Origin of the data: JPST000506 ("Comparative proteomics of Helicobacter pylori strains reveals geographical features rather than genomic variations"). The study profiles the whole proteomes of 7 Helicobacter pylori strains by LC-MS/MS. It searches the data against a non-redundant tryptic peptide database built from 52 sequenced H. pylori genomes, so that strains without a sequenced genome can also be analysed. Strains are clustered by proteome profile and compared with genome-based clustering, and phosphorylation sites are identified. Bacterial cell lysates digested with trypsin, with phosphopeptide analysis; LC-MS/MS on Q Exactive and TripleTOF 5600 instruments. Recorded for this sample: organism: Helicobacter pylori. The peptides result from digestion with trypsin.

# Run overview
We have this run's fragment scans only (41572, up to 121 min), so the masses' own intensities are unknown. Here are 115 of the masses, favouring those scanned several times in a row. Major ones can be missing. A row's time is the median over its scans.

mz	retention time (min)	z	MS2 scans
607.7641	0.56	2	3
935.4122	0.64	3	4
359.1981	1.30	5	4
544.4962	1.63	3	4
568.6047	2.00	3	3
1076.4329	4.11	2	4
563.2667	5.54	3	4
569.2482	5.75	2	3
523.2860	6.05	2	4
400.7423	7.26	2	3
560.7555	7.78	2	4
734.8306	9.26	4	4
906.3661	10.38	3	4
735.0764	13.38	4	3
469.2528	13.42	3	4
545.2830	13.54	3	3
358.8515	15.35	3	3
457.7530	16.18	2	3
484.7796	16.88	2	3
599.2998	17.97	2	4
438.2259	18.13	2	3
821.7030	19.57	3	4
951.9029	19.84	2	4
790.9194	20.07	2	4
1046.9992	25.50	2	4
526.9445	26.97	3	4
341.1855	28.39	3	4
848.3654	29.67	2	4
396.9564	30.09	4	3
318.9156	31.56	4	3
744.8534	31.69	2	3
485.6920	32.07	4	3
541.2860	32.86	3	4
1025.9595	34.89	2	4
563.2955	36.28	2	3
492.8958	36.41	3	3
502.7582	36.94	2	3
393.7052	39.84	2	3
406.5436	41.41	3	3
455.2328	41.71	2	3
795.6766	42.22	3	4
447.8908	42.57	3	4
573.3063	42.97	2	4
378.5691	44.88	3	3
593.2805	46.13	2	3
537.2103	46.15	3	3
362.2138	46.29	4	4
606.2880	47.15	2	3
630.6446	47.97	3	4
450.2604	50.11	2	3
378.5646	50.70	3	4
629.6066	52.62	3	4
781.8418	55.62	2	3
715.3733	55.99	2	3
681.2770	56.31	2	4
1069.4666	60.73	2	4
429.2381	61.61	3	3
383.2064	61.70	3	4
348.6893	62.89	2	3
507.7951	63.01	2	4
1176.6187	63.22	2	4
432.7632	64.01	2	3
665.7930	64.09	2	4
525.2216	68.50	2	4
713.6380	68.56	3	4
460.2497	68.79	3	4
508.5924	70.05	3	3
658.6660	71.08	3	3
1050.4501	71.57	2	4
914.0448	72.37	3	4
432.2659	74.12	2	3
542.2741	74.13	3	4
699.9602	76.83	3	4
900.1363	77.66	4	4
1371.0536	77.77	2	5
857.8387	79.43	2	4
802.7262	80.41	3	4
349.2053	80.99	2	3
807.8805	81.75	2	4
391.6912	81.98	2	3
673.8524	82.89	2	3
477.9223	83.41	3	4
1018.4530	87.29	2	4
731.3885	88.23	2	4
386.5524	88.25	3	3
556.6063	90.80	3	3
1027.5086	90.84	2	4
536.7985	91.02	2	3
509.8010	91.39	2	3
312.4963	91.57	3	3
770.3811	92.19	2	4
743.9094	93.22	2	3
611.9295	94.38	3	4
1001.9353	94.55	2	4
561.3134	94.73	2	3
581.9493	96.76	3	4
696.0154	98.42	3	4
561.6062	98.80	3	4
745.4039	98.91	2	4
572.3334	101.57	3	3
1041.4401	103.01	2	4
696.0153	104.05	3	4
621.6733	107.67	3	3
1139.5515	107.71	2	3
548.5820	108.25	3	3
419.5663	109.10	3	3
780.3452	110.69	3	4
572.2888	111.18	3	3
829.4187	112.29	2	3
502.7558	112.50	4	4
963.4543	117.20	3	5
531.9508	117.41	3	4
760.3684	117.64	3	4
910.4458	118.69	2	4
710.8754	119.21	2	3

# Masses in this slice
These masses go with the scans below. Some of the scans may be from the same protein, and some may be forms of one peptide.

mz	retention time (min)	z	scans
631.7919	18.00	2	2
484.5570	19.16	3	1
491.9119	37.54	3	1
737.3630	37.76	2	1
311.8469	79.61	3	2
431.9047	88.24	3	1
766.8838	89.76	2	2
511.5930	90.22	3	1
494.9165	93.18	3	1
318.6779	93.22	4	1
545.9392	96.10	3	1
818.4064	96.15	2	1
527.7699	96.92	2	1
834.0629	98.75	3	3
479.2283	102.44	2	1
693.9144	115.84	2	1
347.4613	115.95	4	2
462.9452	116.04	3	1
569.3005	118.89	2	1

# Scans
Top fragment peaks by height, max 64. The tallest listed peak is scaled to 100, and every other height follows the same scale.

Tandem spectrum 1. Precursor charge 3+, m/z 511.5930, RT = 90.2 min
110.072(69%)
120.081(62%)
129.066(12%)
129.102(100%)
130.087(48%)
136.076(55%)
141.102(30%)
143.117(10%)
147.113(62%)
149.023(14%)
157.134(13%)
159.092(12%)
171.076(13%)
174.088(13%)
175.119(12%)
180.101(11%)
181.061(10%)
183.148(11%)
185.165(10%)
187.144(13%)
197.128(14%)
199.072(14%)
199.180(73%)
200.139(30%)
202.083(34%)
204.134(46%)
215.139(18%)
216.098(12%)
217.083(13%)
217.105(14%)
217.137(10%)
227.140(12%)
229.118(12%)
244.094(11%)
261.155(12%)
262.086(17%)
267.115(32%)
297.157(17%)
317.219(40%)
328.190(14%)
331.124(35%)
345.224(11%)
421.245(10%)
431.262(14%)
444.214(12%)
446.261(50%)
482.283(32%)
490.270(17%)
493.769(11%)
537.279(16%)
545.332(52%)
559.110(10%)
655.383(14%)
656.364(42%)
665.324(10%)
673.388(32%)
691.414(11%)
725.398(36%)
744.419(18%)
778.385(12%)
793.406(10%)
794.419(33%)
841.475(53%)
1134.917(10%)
Assignments:
m/z 147.113: y1
m/z 204.134: y2
m/z 317.219: y3
m/z 446.261: y4
m/z 545.332: y5
m/z 673.388: y6
m/z 744.419: y7
m/z 841.475: y8
m/z 421.245: y8^2
m/z 202.083: b2
m/z 331.124: b3
m/z 444.214: b4
m/z 129.102: y1-H2O
m/z 130.087: y1-NH3
m/z 655.383: y6-H2O
m/z 656.364: y6-NH3
m/z 328.190: y6-H2O^2
m/z 174.088: a2
m/z 297.157: int. PAQ
Possible peptides:
#1 NSEIM[Oxidation]TPAQVELGK - 99%

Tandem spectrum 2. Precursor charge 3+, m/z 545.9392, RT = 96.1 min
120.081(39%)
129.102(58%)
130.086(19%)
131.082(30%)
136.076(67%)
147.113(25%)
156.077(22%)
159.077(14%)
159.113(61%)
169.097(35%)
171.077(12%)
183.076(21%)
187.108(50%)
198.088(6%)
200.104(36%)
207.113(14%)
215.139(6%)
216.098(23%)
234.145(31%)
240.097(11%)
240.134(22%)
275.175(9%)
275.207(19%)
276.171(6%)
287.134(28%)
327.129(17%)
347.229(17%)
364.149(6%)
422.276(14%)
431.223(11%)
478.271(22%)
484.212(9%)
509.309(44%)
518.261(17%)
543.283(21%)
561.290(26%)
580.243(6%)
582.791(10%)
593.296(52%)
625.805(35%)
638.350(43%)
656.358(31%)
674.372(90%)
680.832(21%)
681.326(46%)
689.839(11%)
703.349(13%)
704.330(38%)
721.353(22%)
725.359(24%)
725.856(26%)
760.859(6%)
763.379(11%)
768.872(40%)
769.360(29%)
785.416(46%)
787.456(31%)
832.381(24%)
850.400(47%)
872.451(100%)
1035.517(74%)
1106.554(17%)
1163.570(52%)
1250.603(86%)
Assignments:
m/z 147.113: y1
m/z 275.207: y2
m/z 422.276: y3
m/z 509.309: y4
m/z 638.350: y5
m/z 785.416: y6
m/z 872.451: y7
m/z 1035.517: y8
m/z 518.261: y8^2
m/z 1106.554: y9
m/z 1163.570: y10
m/z 1250.603: y11
m/z 625.805: y11^2
m/z 689.839: y12^2
m/z 725.359: y13^2
m/z 768.872: y14^2
m/z 187.108: b2
m/z 129.102: y1-H2O
m/z 130.086: y1-NH3
m/z 680.832: y12-H2O^2
m/z 681.326: y12-NH3^2
m/z 169.097: b2-H2O
m/z 240.134: b3-H2O
m/z 159.113: a2
m/z 131.082: int. SA-CO
m/z 159.077: int. SA
m/z 198.088: int. QS-H2O
m/z 200.104: int. AQ
m/z 216.098: int. QS
m/z 276.171: int. FK
m/z 287.134: int. SAQ
m/z 364.149: int. SFE
m/z 120.081: imm. F
m/z 136.076: imm. Y
m/z 725.856: y13^2+i
Possible peptides:
#1 VSAQSGAYSFESFKK - 99%

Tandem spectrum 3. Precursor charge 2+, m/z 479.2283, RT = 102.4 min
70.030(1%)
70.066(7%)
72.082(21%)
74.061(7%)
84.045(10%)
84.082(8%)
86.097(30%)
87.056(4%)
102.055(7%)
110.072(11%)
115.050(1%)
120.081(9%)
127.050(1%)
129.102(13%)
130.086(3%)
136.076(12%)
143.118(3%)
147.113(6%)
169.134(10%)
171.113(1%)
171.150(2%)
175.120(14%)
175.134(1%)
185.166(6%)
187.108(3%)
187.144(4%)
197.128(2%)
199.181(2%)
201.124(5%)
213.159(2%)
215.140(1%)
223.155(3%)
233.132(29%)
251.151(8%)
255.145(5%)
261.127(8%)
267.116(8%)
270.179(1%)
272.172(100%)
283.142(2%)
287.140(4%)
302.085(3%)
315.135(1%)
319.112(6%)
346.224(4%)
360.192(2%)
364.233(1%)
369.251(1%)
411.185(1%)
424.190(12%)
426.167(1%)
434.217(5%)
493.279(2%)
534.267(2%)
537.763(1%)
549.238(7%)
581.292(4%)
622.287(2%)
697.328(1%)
Assignments:
m/z 175.120: y1
m/z 272.172: y2
m/z 534.267: y4
m/z 697.328: y5
m/z 261.127: b2
m/z 424.190: b3
m/z 255.145: y2-NH3
m/z 197.128: b2-CH4SO
m/z 360.192: b3-CH4SO
m/z 622.287: b5-CH4SO
m/z 233.132: a2
m/z 426.167: int. YFD
m/z 70.066: imm. P
m/z 86.097: imm. L/I
m/z 120.081: imm. F
m/z 136.076: imm. Y
Possible peptides:
#1 M[Oxidation]LYFDPR - 95%

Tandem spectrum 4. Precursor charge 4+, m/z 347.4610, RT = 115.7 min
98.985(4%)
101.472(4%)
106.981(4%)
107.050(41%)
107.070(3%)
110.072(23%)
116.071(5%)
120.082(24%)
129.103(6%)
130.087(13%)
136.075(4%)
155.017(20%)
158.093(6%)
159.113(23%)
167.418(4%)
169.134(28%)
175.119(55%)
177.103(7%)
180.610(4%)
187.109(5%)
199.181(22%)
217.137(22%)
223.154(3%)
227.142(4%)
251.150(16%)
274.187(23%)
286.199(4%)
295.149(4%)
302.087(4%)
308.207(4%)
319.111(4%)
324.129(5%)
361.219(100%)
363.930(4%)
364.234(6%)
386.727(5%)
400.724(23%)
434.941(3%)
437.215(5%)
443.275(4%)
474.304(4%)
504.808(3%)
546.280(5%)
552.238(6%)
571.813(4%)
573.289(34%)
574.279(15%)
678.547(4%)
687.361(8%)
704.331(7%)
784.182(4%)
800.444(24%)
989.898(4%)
Assignments:
m/z 175.119: y1
m/z 274.187: y2
m/z 361.219: y3
m/z 474.304: y4
m/z 364.234: b3
m/z 800.444: b7
m/z 400.724: b7^2
m/z 158.093: y1-NH3
m/z 504.808: b9-H2O^2
m/z 199.181: a2
m/z 159.113: int. SV-CO
m/z 187.109: int. SV
m/z 223.154: int. LH-CO
m/z 251.150: int. LH
m/z 324.129: int. HGE
m/z 437.215: int. LHGE
m/z 110.072: imm. H
Possible peptides:
#1 ILHLHGELLSVR - 99%

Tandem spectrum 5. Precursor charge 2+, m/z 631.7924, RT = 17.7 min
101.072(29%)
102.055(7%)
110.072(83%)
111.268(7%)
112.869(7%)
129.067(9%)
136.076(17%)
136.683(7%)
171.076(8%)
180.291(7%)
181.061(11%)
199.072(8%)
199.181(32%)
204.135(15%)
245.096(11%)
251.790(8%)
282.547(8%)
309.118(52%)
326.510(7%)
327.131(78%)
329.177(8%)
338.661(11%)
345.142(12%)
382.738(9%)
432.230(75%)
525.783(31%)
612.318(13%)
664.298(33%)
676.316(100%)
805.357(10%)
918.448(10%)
Assignments:
m/z 204.135: y2
m/z 432.230: y4
m/z 676.316: y6
m/z 338.661: y6^2
m/z 805.357: y7
m/z 918.448: y8
m/z 345.142: b3
m/z 612.318: y6-CH4SO
m/z 199.072: b2-H2O
m/z 327.131: b3-H2O
m/z 102.055: a1
m/z 245.096: int. PM[Oxidation]
m/z 101.072: imm. Q
Possible peptides:
#1 ESQLEPM[Oxidation]PMGK - 98%

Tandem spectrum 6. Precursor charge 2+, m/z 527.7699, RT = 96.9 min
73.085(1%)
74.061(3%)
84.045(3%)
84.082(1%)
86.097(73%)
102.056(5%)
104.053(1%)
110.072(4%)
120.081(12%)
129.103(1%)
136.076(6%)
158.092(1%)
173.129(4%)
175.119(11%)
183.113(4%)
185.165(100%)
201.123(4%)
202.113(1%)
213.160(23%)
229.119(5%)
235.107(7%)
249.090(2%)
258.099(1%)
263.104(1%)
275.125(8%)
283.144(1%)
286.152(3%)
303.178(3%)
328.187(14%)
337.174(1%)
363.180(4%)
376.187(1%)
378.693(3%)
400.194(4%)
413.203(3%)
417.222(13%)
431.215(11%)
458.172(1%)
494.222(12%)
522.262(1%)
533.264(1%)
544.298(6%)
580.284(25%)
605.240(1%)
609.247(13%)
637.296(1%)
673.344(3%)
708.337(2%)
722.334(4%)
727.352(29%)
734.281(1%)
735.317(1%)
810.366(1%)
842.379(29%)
Assignments:
m/z 175.119: y1
m/z 303.178: y2
m/z 417.222: y3
m/z 580.284: y4
m/z 727.352: y5
m/z 842.379: y6
m/z 213.160: b2
m/z 328.187: b3
m/z 158.092: y1-NH3
m/z 286.152: y2-NH3
m/z 400.194: y3-NH3
m/z 185.165: a2
m/z 201.123: int. LD-CO
m/z 229.119: int. LD
m/z 235.107: int. DF-CO
m/z 263.104: int. DF
m/z 376.187: int. LDF
m/z 84.045: imm. Q-NH3
m/z 86.097: imm. L/I
m/z 120.081: imm. F
m/z 136.076: imm. Y
Possible peptides:
#1 VLDFYNQR - 99%
Likely also present: HHGVIETSLDMGMR (3+), giving b2 275.125, y3 363.180, b4 431.215, y4 494.222, b5 544.298, y5 609.247, b6 673.344, y6 722.334

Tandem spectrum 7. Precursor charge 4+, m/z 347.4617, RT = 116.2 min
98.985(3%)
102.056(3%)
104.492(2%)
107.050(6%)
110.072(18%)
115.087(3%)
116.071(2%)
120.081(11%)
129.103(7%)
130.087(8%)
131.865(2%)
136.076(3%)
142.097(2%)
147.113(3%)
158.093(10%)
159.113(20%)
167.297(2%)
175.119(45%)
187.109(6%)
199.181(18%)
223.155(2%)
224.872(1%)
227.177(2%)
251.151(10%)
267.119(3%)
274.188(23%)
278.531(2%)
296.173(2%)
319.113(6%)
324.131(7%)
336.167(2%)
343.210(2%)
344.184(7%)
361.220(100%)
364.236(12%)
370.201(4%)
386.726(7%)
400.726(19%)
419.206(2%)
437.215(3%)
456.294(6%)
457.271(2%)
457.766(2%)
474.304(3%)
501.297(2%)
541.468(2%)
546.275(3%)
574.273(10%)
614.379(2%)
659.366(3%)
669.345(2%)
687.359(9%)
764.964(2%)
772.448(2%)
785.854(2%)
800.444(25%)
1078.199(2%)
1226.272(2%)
Same precursor as scan 4. Shared peaks include that scan's b3, b7, b7^2, y1, y2, y3 and y4.
Assignments:
m/z 175.119: y1
m/z 274.188: y2
m/z 361.220: y3
m/z 474.304: y4
m/z 227.177: b2
m/z 364.236: b3
m/z 614.379: b5
m/z 800.444: b7
m/z 400.726: b7^2
m/z 457.271: b8^2
m/z 158.093: y1-NH3
m/z 456.294: y4-H2O
m/z 199.181: a2
m/z 772.448: a7
m/z 343.210: prec-NH3^4
m/z 159.113: int. SV-CO
m/z 187.109: int. SV
m/z 223.155: int. LH-CO
m/z 251.151: int. LH
m/z 324.131: int. HGE
m/z 437.215: int. LHGE
m/z 501.297: int. LHLH
m/z 102.056: imm. E
m/z 110.072: imm. H
Possible peptides:
#1 ILHLHGELLSVR - 98%

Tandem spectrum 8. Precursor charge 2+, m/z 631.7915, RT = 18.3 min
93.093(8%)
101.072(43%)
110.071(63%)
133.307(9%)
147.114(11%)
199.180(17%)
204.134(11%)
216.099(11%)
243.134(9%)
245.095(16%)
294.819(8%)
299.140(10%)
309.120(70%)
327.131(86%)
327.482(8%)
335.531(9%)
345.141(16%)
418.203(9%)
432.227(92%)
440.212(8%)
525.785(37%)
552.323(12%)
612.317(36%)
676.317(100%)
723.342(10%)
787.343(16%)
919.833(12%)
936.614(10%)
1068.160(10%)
Same precursor as scan 5. Shared peaks include scan 5's b3, y2, y4 and y6.
Assignments:
m/z 147.114: y1
m/z 204.134: y2
m/z 432.227: y4
m/z 676.317: y6
m/z 345.141: b3
m/z 612.317: y6-CH4SO
m/z 787.343: y7-H2O
m/z 327.131: b3-H2O
m/z 440.212: b4-H2O
m/z 216.099: int. SQ
m/z 243.134: int. LE
m/z 245.095: int. PM[Oxidation]
m/z 101.072: imm. Q
Possible peptides:
#1 ESQLEPM[Oxidation]PMGK - 98%

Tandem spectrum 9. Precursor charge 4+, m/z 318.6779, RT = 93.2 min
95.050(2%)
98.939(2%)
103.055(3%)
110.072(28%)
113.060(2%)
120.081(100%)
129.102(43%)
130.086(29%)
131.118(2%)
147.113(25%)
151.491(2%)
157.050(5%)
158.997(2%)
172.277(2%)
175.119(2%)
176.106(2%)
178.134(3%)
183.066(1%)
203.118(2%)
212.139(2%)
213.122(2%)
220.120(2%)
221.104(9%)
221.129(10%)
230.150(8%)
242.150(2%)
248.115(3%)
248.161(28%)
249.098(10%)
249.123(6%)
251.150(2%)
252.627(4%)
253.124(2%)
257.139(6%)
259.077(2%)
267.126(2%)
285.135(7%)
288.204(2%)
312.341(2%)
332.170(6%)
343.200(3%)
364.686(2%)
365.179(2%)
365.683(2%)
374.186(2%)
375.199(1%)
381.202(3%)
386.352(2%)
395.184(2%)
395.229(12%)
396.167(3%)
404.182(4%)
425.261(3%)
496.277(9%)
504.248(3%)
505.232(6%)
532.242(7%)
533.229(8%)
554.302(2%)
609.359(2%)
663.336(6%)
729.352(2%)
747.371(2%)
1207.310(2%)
Assignments:
m/z 147.113: y1
m/z 248.161: y2
m/z 395.229: y3
m/z 496.277: y4
m/z 609.359: y5
m/z 242.150: b2
m/z 663.336: b5
m/z 332.170: b5^2
m/z 129.102: y1-H2O
m/z 130.086: y1-NH3
m/z 230.150: y2-H2O
m/z 221.129: int. TF-CO
m/z 249.123: int. TF
m/z 251.150: int. HL
m/z 257.139: int. HF-CO
m/z 285.135: int. HF
m/z 110.072: imm. H
m/z 120.081: imm. F
Possible peptides:
#1 LQHFHLTFTK - 99%

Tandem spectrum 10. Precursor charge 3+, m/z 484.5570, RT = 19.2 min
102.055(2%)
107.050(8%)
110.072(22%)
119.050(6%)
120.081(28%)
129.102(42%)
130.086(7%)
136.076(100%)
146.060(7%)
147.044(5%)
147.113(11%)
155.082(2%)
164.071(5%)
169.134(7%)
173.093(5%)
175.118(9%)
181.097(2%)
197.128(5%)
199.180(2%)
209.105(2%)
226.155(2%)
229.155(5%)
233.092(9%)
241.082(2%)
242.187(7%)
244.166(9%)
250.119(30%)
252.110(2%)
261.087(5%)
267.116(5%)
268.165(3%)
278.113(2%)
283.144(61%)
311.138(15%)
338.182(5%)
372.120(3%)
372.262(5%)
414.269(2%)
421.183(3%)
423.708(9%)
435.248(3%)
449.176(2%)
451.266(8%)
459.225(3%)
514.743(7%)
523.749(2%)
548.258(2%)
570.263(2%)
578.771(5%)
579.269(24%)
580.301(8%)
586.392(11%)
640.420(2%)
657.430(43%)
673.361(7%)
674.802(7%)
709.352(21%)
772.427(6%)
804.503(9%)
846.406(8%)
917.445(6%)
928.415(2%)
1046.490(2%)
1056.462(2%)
Assignments:
m/z 175.118: y1
m/z 338.182: y2
m/z 451.266: y3
m/z 709.352: y5
m/z 846.406: y6
m/z 423.708: y6^2
m/z 917.445: y7
m/z 459.225: y7^2
m/z 1046.490: y8
m/z 523.749: y8^2
m/z 278.113: b2
m/z 514.743: y8-H2O^2
m/z 578.771: y9-H2O^2
m/z 579.269: y9-NH3^2
m/z 261.087: b2-NH3
m/z 250.119: a2
m/z 209.105: int. AH
m/z 102.055: imm. E
m/z 110.072: imm. H
m/z 136.076: imm. Y
Possible peptides:
#1 NYQEAHEELYR - 99%

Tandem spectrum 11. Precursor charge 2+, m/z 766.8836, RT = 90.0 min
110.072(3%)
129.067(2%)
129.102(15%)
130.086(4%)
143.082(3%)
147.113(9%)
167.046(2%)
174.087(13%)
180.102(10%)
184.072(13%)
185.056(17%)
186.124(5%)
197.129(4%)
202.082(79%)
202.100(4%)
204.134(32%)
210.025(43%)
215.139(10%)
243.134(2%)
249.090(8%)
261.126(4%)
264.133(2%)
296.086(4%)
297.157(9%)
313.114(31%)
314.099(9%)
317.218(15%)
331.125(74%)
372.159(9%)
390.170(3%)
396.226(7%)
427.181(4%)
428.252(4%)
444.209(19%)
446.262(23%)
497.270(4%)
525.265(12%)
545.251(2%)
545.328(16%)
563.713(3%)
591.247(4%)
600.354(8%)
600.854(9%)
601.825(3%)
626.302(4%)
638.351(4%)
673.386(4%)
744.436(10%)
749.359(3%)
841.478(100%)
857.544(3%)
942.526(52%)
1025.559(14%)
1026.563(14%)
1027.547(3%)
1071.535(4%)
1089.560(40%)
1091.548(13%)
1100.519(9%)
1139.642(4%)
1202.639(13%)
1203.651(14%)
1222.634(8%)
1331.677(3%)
Same neutral mass as scan 1, at another charge and at about the same time. The peaks in common include that scan's b4, y1, y2, y3, y4, y5, y6 and y8.
Assignments:
m/z 147.113: y1
m/z 204.134: y2
m/z 317.218: y3
m/z 446.262: y4
m/z 545.328: y5
m/z 673.386: y6
m/z 841.478: y8
m/z 942.526: y9
m/z 1089.560: y10
m/z 1202.639: y11
m/z 601.825: y11^2
m/z 1331.677: y12
m/z 202.082: b2
m/z 331.125: b3
m/z 444.209: b4
m/z 591.247: b5
m/z 129.102: y1-H2O
m/z 130.086: y1-NH3
m/z 186.124: y2-H2O
m/z 428.252: y4-H2O
m/z 1025.559: y10-CH4SO
m/z 184.072: b2-H2O
m/z 185.056: b2-NH3
m/z 313.114: b3-H2O
m/z 314.099: b3-NH3
m/z 427.181: b4-NH3
m/z 174.087: a2
m/z 215.139: int. EI-CO
m/z 243.134: int. EI
m/z 249.090: int. M[Oxidation]T
m/z 261.126: int. IM[Oxidation]
m/z 297.157: int. PAQ
m/z 372.159: int. EIM[Oxidation]-H2O
m/z 390.170: int. EIM[Oxidation]
m/z 396.226: int. PAQV
m/z 525.265: int. PAQVE
m/z 638.351: int. PAQVEL
m/z 1026.563: y10-CH4SO+i
m/z 1203.651: y11+i
Possible peptides:
#1 NSEIM[Oxidation]TPAQVELGK - 99%

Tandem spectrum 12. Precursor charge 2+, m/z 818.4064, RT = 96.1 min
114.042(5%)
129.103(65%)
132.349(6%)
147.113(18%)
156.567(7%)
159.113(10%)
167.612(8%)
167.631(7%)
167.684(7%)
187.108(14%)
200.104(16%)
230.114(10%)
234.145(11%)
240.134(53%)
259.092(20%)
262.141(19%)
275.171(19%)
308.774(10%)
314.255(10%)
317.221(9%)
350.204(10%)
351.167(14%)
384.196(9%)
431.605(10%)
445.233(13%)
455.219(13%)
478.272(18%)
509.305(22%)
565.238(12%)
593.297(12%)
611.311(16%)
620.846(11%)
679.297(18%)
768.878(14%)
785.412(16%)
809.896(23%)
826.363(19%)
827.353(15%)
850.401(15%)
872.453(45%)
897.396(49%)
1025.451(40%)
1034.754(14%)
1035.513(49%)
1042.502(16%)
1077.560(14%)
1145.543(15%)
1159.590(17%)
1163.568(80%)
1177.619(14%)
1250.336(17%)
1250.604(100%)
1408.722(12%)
The same neutral mass as scan 2, at another charge and at about the same time. The peaks in common include that scan's y1, y4, y6, y7, y8, y10, y11 and y14^2.
Assignments:
m/z 147.113: y1
m/z 509.305: y4
m/z 785.412: y6
m/z 872.453: y7
m/z 1035.513: y8
m/z 1163.568: y10
m/z 1250.604: y11
m/z 768.878: y14^2
m/z 187.108: b2
m/z 129.103: y1-H2O
m/z 1145.543: y10-H2O
m/z 240.134: b3-H2O
m/z 455.219: b5-H2O
m/z 159.113: a2
m/z 809.896: prec-NH3^2
m/z 200.104: int. AQ
Possible peptides:
#1 VSAQSGAYSFESFKK - 99%

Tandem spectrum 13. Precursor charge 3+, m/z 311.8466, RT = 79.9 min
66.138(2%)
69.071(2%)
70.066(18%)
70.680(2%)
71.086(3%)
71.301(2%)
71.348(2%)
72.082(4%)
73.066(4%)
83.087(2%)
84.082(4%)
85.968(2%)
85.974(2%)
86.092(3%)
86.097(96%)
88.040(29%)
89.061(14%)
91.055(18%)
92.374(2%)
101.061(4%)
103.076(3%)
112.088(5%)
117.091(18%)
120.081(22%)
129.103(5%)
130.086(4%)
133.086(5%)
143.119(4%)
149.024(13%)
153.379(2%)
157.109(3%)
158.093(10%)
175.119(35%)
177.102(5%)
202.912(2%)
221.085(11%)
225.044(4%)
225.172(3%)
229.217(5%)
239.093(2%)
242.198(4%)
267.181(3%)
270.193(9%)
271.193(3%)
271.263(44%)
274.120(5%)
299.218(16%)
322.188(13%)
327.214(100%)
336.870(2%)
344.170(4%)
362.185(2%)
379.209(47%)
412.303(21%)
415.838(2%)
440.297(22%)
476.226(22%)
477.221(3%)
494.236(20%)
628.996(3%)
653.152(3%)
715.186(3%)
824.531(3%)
Assignments:
m/z 175.119: y1
m/z 322.188: y2
m/z 494.236: y4
m/z 270.193: b2
m/z 440.297: b4
m/z 157.109: y1-H2O
m/z 158.093: y1-NH3
m/z 476.226: y4-H2O
m/z 242.198: a2
m/z 412.303: a4
m/z 72.082: imm. V
m/z 86.097: imm. L/I
m/z 88.040: imm. D
m/z 112.088: imm. R-NH3
m/z 120.081: imm. F
Possible peptides:
#1 RLVAGDFR - 85%
#2 RLVADGFR - 10%
These differ by one swap of neighbours.

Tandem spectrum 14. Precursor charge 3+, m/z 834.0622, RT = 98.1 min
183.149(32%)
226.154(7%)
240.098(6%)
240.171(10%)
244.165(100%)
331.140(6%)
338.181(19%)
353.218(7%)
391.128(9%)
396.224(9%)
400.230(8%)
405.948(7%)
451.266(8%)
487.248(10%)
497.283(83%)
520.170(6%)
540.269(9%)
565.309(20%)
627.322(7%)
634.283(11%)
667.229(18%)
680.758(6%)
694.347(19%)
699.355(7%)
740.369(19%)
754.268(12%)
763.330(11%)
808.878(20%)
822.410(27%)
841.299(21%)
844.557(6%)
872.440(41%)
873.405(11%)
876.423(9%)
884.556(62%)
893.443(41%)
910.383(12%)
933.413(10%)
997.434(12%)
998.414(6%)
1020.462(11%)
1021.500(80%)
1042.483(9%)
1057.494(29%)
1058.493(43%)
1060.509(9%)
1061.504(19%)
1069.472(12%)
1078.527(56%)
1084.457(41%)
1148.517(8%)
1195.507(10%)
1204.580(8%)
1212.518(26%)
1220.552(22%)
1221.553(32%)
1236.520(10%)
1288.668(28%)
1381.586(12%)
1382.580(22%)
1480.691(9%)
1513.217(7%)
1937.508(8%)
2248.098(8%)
Assignments:
m/z 244.165: y2
m/z 487.248: y5
m/z 634.283: y6
m/z 763.330: y7
m/z 910.383: y8
m/z 997.434: y9
m/z 1084.457: y10
m/z 1212.518: y11
m/z 338.181: b3
m/z 451.266: b4
m/z 565.309: b5
m/z 694.347: b6
m/z 822.410: b7
m/z 893.443: b8
m/z 1021.500: b9
m/z 1078.527: b10
m/z 1288.668: b12
m/z 226.154: y2-H2O
m/z 1020.462: y10-CH4SO
m/z 1148.517: y11-CH4SO
m/z 1195.507: y11-NH3
m/z 876.423: b8-NH3
m/z 1060.509: b10-H2O
m/z 1061.504: b10-NH3
m/z 391.128: int. M[Oxidation]GAD
m/z 396.224: int. QGPI
Possible peptides:
#1 VTHLNEQAQGPIQSSFEM[Oxidation]GADPK - 99%

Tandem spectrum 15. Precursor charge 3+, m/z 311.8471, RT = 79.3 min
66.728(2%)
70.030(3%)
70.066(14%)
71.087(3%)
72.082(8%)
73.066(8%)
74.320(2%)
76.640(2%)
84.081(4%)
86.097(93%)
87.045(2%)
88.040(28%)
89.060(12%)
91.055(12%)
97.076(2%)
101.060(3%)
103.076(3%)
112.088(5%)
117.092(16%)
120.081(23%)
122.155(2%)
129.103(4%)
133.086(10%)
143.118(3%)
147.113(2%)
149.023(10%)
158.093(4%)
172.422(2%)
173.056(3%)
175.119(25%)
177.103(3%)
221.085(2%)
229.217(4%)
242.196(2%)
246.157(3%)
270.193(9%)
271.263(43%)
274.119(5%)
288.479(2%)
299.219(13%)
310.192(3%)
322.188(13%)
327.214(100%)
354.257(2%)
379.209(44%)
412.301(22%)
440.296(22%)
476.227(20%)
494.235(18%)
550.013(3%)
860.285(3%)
The same precursor as scan 13. The peaks in common include that scan's b2, b4, y1, y2 and y4.
Assignments:
m/z 175.119: y1
m/z 322.188: y2
m/z 494.235: y4
m/z 270.193: b2
m/z 440.296: b4
m/z 158.093: y1-NH3
m/z 476.227: y4-H2O
m/z 242.196: a2
m/z 412.301: a4
m/z 72.082: imm. V
m/z 86.097: imm. L/I
m/z 88.040: imm. D
m/z 112.088: imm. R-NH3
m/z 120.081: imm. F
Possible peptides:
#1 RLVAGDFR - 90%

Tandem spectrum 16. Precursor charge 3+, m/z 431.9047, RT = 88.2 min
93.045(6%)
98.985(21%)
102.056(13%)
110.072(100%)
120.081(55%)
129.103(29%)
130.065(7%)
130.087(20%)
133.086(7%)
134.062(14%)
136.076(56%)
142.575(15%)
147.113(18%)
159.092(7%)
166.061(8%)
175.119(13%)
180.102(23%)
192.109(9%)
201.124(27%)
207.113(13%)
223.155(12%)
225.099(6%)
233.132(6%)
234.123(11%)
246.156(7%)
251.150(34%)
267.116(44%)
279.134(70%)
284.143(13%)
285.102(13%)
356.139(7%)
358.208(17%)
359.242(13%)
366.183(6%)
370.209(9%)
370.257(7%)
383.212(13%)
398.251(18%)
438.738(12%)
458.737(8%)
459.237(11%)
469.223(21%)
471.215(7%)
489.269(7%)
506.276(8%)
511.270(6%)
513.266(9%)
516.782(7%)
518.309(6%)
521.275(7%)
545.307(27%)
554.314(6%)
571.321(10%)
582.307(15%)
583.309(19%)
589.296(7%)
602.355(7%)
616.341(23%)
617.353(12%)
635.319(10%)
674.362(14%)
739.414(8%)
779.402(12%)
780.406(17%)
Assignments:
m/z 147.113: y1
m/z 358.208: y3
m/z 521.275: y4
m/z 398.251: b3
m/z 674.362: b5
m/z 129.103: y1-H2O
m/z 130.087: y1-NH3
m/z 370.257: a3
m/z 489.269: int. LFEV
m/z 102.056: imm. E
m/z 120.081: imm. F
m/z 136.076: imm. Y
Possible peptides:
#1 RQLFEVYPNK - 95%
Likely also present: LM[Oxidation]LHYAGELAR (3+), giving y1 175.119, y2 246.156, y3 359.242, b4 511.270, y5 545.307, y6 616.341, y7 779.402

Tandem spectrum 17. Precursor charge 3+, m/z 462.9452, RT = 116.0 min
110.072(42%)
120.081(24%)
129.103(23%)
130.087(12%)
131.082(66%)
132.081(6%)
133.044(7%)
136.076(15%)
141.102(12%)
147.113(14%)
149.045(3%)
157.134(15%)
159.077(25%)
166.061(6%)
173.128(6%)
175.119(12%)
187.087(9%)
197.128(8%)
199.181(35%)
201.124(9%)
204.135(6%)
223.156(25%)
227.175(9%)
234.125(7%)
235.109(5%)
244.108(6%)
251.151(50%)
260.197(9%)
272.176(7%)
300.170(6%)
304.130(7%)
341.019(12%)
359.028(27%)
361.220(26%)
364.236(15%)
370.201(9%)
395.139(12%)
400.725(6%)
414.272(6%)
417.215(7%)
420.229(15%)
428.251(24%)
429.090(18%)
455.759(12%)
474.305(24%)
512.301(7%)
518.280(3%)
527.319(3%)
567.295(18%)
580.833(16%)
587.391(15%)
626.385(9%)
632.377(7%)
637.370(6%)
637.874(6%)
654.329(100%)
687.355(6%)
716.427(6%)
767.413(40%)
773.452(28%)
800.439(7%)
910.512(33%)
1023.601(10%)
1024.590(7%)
Same neutral mass as scan 4, in a different charge state and at about the same time. Shared peaks include that scan's b3, b7, b7^2, y1, y3 and y4.
Assignments:
m/z 175.119: y1
m/z 361.220: y3
m/z 474.305: y4
m/z 587.391: y5
m/z 716.427: y6
m/z 773.452: y7
m/z 910.512: y8
m/z 455.759: y8^2
m/z 1023.601: y9
m/z 512.301: y9^2
m/z 580.833: y10^2
m/z 637.370: y11^2
m/z 227.175: b2
m/z 364.236: b3
m/z 800.439: b7
m/z 400.725: b7^2
m/z 199.181: a2
m/z 110.072: imm. H
m/z 637.874: y11^2+i
Possible peptides:
#1 ILHLHGELLSVR - 99%

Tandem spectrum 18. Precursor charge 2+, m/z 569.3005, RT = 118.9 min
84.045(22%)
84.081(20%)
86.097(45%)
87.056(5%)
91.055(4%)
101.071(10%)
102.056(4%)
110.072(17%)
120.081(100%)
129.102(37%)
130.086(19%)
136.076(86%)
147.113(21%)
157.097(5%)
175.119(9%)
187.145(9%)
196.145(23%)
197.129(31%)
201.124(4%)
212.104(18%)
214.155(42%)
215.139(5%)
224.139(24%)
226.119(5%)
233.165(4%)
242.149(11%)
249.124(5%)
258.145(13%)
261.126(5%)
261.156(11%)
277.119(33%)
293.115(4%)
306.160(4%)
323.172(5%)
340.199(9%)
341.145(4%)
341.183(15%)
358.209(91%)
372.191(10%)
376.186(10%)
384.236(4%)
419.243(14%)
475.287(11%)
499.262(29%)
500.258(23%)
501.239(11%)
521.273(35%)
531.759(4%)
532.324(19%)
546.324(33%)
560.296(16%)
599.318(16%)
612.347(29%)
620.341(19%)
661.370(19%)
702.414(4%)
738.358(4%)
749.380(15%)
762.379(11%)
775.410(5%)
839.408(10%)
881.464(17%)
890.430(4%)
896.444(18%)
Compared with scan 16, the neutral mass is about 156.11 Da lighter. The peaks in common include that scan's y1, y3 and y4. Moved by the same mass: that scan's b3 to 242.149 (b2 here).
Assignments:
m/z 147.113: y1
m/z 261.156: y2
m/z 358.209: y3
m/z 521.273: y4
m/z 620.341: y5
m/z 749.380: y6
m/z 896.444: y7
m/z 242.149: b2
m/z 129.102: y1-H2O
m/z 130.086: y1-NH3
m/z 340.199: y3-H2O
m/z 341.183: y3-NH3
m/z 224.139: b2-H2O
m/z 372.191: b3-NH3
m/z 501.239: b4-NH3
m/z 599.318: b5-H2O
m/z 762.379: b6-H2O
m/z 101.071: a1
m/z 214.155: a2
m/z 560.296: prec-H2O^2
m/z 212.104: int. PN
m/z 249.124: int. FE-CO
m/z 277.119: int. FE
m/z 376.186: int. FEV
m/z 84.045: imm. E-H2O
m/z 84.081: imm. K-NH3
m/z 86.097: imm. L/I
m/z 87.056: imm. N
m/z 102.056: imm. E
m/z 120.081: imm. F
m/z 136.076: imm. Y
Possible peptides:
#1 QLFEVYPNK - 99%

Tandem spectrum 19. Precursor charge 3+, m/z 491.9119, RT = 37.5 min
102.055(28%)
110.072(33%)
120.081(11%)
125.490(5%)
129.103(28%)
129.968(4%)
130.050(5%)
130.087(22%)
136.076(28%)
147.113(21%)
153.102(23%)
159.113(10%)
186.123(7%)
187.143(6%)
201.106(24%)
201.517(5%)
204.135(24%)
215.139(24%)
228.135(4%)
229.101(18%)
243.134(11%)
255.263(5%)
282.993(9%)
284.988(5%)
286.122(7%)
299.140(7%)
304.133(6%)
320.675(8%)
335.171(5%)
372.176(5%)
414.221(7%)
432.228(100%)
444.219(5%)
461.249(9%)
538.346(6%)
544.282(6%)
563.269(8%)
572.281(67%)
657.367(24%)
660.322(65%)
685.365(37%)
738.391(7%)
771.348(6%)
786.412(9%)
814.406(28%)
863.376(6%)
Against scan 8, this peptide measures about 211.15 Da heavier. Shared peaks include that scan's y1, y2 and y4.
Assignments:
m/z 147.113: y1
m/z 204.135: y2
m/z 335.171: y3
m/z 432.228: y4
m/z 563.269: y5
m/z 660.322: y6
m/z 444.219: b4
m/z 572.281: b5
m/z 685.365: b6
m/z 814.406: b7
m/z 129.103: y1-H2O
m/z 130.087: y1-NH3
m/z 186.123: y2-H2O
m/z 414.221: y4-H2O
m/z 771.348: y7-H2O
m/z 544.282: a5
m/z 657.367: a6
m/z 786.412: a7
m/z 201.106: int. PM-CO
m/z 215.139: int. LE-CO
m/z 229.101: int. PM
m/z 243.134: int. LE
m/z 286.122: int. PMG
m/z 102.055: imm. E
Possible peptides:
#1 ARESQLEPMPMGK - 99%

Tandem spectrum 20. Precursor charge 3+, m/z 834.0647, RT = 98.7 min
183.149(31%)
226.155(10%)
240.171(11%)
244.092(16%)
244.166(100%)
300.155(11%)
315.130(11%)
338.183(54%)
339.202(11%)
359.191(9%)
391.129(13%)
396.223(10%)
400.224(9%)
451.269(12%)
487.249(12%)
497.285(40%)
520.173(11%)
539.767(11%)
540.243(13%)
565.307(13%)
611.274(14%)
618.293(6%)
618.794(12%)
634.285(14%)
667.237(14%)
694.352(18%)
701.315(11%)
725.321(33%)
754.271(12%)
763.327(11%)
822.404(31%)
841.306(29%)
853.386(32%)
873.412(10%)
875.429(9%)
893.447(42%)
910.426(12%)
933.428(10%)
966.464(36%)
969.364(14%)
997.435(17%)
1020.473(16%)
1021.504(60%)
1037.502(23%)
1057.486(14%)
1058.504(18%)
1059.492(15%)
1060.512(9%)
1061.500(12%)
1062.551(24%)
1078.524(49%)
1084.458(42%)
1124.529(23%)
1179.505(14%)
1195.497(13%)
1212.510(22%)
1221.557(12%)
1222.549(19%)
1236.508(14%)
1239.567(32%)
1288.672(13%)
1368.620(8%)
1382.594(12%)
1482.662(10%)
Same precursor as scan 14. Shared peaks include scan 14's b12, y2, y5, y6, y7, y9, y10 and y11.
Assignments:
m/z 244.166: y2
m/z 359.191: y3
m/z 487.249: y5
m/z 634.285: y6
m/z 763.327: y7
m/z 997.435: y9
m/z 1084.458: y10
m/z 1212.510: y11
m/z 338.183: b3
m/z 451.269: b4
m/z 565.307: b5
m/z 694.352: b6
m/z 822.404: b7
m/z 893.447: b8
m/z 1021.504: b9
m/z 1078.524: b10
m/z 539.767: b10^2
m/z 1288.672: b12
m/z 226.155: y2-H2O
m/z 933.428: y9-CH4SO
m/z 1195.497: y11-NH3
m/z 875.429: b8-H2O
m/z 1060.512: b10-H2O
m/z 1061.500: b10-NH3
m/z 244.092: int. NE
m/z 339.202: int. PIQ
m/z 391.129: int. M[Oxidation]GAD
m/z 396.223: int. QGPI
Possible peptides:
#1 VTHLNEQAQGPIQSSFEM[Oxidation]GADPK - 99%

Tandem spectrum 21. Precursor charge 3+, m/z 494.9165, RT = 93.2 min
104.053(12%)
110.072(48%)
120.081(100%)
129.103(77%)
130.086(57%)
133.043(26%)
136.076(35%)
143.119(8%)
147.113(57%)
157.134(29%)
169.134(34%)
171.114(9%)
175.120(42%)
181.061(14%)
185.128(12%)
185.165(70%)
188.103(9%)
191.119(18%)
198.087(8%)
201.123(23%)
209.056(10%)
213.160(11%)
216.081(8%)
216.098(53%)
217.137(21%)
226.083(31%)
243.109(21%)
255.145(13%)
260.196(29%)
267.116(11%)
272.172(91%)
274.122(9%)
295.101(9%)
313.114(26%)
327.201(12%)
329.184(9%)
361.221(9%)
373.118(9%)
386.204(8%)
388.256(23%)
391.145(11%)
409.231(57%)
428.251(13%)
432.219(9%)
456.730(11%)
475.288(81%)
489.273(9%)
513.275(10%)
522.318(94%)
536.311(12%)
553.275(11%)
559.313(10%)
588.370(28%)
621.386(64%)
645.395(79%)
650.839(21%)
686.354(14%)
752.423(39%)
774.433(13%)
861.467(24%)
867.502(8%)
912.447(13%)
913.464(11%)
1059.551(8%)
Assignments:
m/z 175.120: y1
m/z 272.172: y2
m/z 409.231: y3
m/z 522.318: y4
m/z 621.386: y5
m/z 752.423: y6
m/z 912.447: y7
m/z 456.730: y7^2
m/z 513.275: y8^2
m/z 243.109: b2
m/z 255.145: y2-NH3
m/z 226.083: b2-NH3
m/z 313.114: b3-NH3
m/z 553.275: b5-H2O
m/z 329.184: int. SQL
m/z 391.145: int. C[Carbamidomethyl]MV
m/z 104.053: imm. M
m/z 110.072: imm. H
m/z 133.043: imm. C(cam)
Possible peptides:
#1 QNSQLC[Carbamidomethyl]MVLHPR - 99%

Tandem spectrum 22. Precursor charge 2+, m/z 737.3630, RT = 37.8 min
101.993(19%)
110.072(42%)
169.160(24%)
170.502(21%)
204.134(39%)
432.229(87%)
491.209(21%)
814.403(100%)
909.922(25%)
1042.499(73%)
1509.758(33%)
The same neutral mass as scan 19, in a different charge state and at about the same time. The peaks in common include that scan's b7, y2 and y4.
Assignments:
m/z 204.134: y2
m/z 432.229: y4
m/z 814.403: b7
m/z 1042.499: b9
Possible peptides:
#1 ARESQLEPMPMGK - 90%

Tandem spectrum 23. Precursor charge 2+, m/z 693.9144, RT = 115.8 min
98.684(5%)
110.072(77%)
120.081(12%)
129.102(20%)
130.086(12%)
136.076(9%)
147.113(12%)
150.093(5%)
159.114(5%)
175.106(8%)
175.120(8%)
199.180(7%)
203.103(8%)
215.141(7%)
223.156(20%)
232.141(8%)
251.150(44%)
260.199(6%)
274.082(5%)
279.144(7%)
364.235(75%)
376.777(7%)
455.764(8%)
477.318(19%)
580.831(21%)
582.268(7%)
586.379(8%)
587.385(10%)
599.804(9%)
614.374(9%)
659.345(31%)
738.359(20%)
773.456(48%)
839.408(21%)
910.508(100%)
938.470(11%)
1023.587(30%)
The same neutral mass as scan 17, in a different charge state and at about the same time. Recurring here: scan 17's b3, y1, y5, y7, y8, y8^2, y9 and y10^2.
Assignments:
m/z 175.120: y1
m/z 587.385: y5
m/z 773.456: y7
m/z 910.508: y8
m/z 455.764: y8^2
m/z 1023.587: y9
m/z 580.831: y10^2
m/z 364.235: b3
m/z 477.318: b4
m/z 614.374: b5
m/z 199.180: a2
m/z 586.379: a5
m/z 223.156: int. LH-CO
m/z 251.150: int. LH
m/z 110.072: imm. H
Possible peptides:
#1 ILHLHGELLSVR - 99%

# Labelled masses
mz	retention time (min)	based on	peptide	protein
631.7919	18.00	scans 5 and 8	ESQLEPM[Oxidation]PMGK	Cytochrome-c peroxidase (A0AAE7P742)
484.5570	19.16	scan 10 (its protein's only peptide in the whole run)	NYQEAHEELYR	Outer membrane protein (A0A7K1NZK9) (rests on one peptide)
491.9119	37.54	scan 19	ARESQLEPMPMGK	Cytochrome-c peroxidase (A0AAE7P742)
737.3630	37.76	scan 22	ARESQLEPMPMGK	Cytochrome-c peroxidase (A0AAE7P742)
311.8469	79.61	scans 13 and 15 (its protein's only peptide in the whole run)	RLVAGDFR	dnaG (rests on one peptide)
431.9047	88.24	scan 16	RQLFEVYPNK	cobB
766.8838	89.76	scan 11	NSEIM[Oxidation]TPAQVELGK	Cytochrome-c peroxidase (A0AAE7P742)
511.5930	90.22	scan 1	NSEIM[Oxidation]TPAQVELGK	Cytochrome-c peroxidase (A0AAE7P742)
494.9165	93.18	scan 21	QNSQLC[Carbamidomethyl]MVLHPR	recR
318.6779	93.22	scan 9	LQHFHLTFTK	recR
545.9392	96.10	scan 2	VSAQSGAYSFESFKK	pdxA
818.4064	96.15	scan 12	VSAQSGAYSFESFKK	pdxA
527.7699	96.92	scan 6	VLDFYNQR	cobB
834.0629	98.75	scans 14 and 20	VTHLNEQAQGPIQSSFEM[Oxidation]GADPK	Cytochrome-c peroxidase (A0AAE7P742)
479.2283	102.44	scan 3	M[Oxidation]LYFDPR	Cytochrome-c peroxidase (A0AAE7P742)
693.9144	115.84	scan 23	ILHLHGELLSVR	cobB
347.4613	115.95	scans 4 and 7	ILHLHGELLSVR	cobB
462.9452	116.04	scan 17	ILHLHGELLSVR	cobB
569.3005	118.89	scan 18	QLFEVYPNK	cobB

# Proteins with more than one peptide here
- Scans 1, 3, 5, 8, 11, 14, 19, 20 and 22: 5 peptides of Cytochrome-c peroxidase (HG562_07255, A0AAE7P742). These scans cover residues 28-40, 59-79 and 137-159 of its 350 residues.
- Scans 4, 6, 7, 16, 17, 18 and 23: 4 peptides of NAD-dependent protein deacylase (cobB, O25849). These scans cover residues 49-56, 58-67 and 100-111 of its 229 residues.
- Scans 9 and 21: 2 peptides of Recombination protein RecR (recR, P56214). These scans cover residues 82-93 and 155-164 of its 193 residues.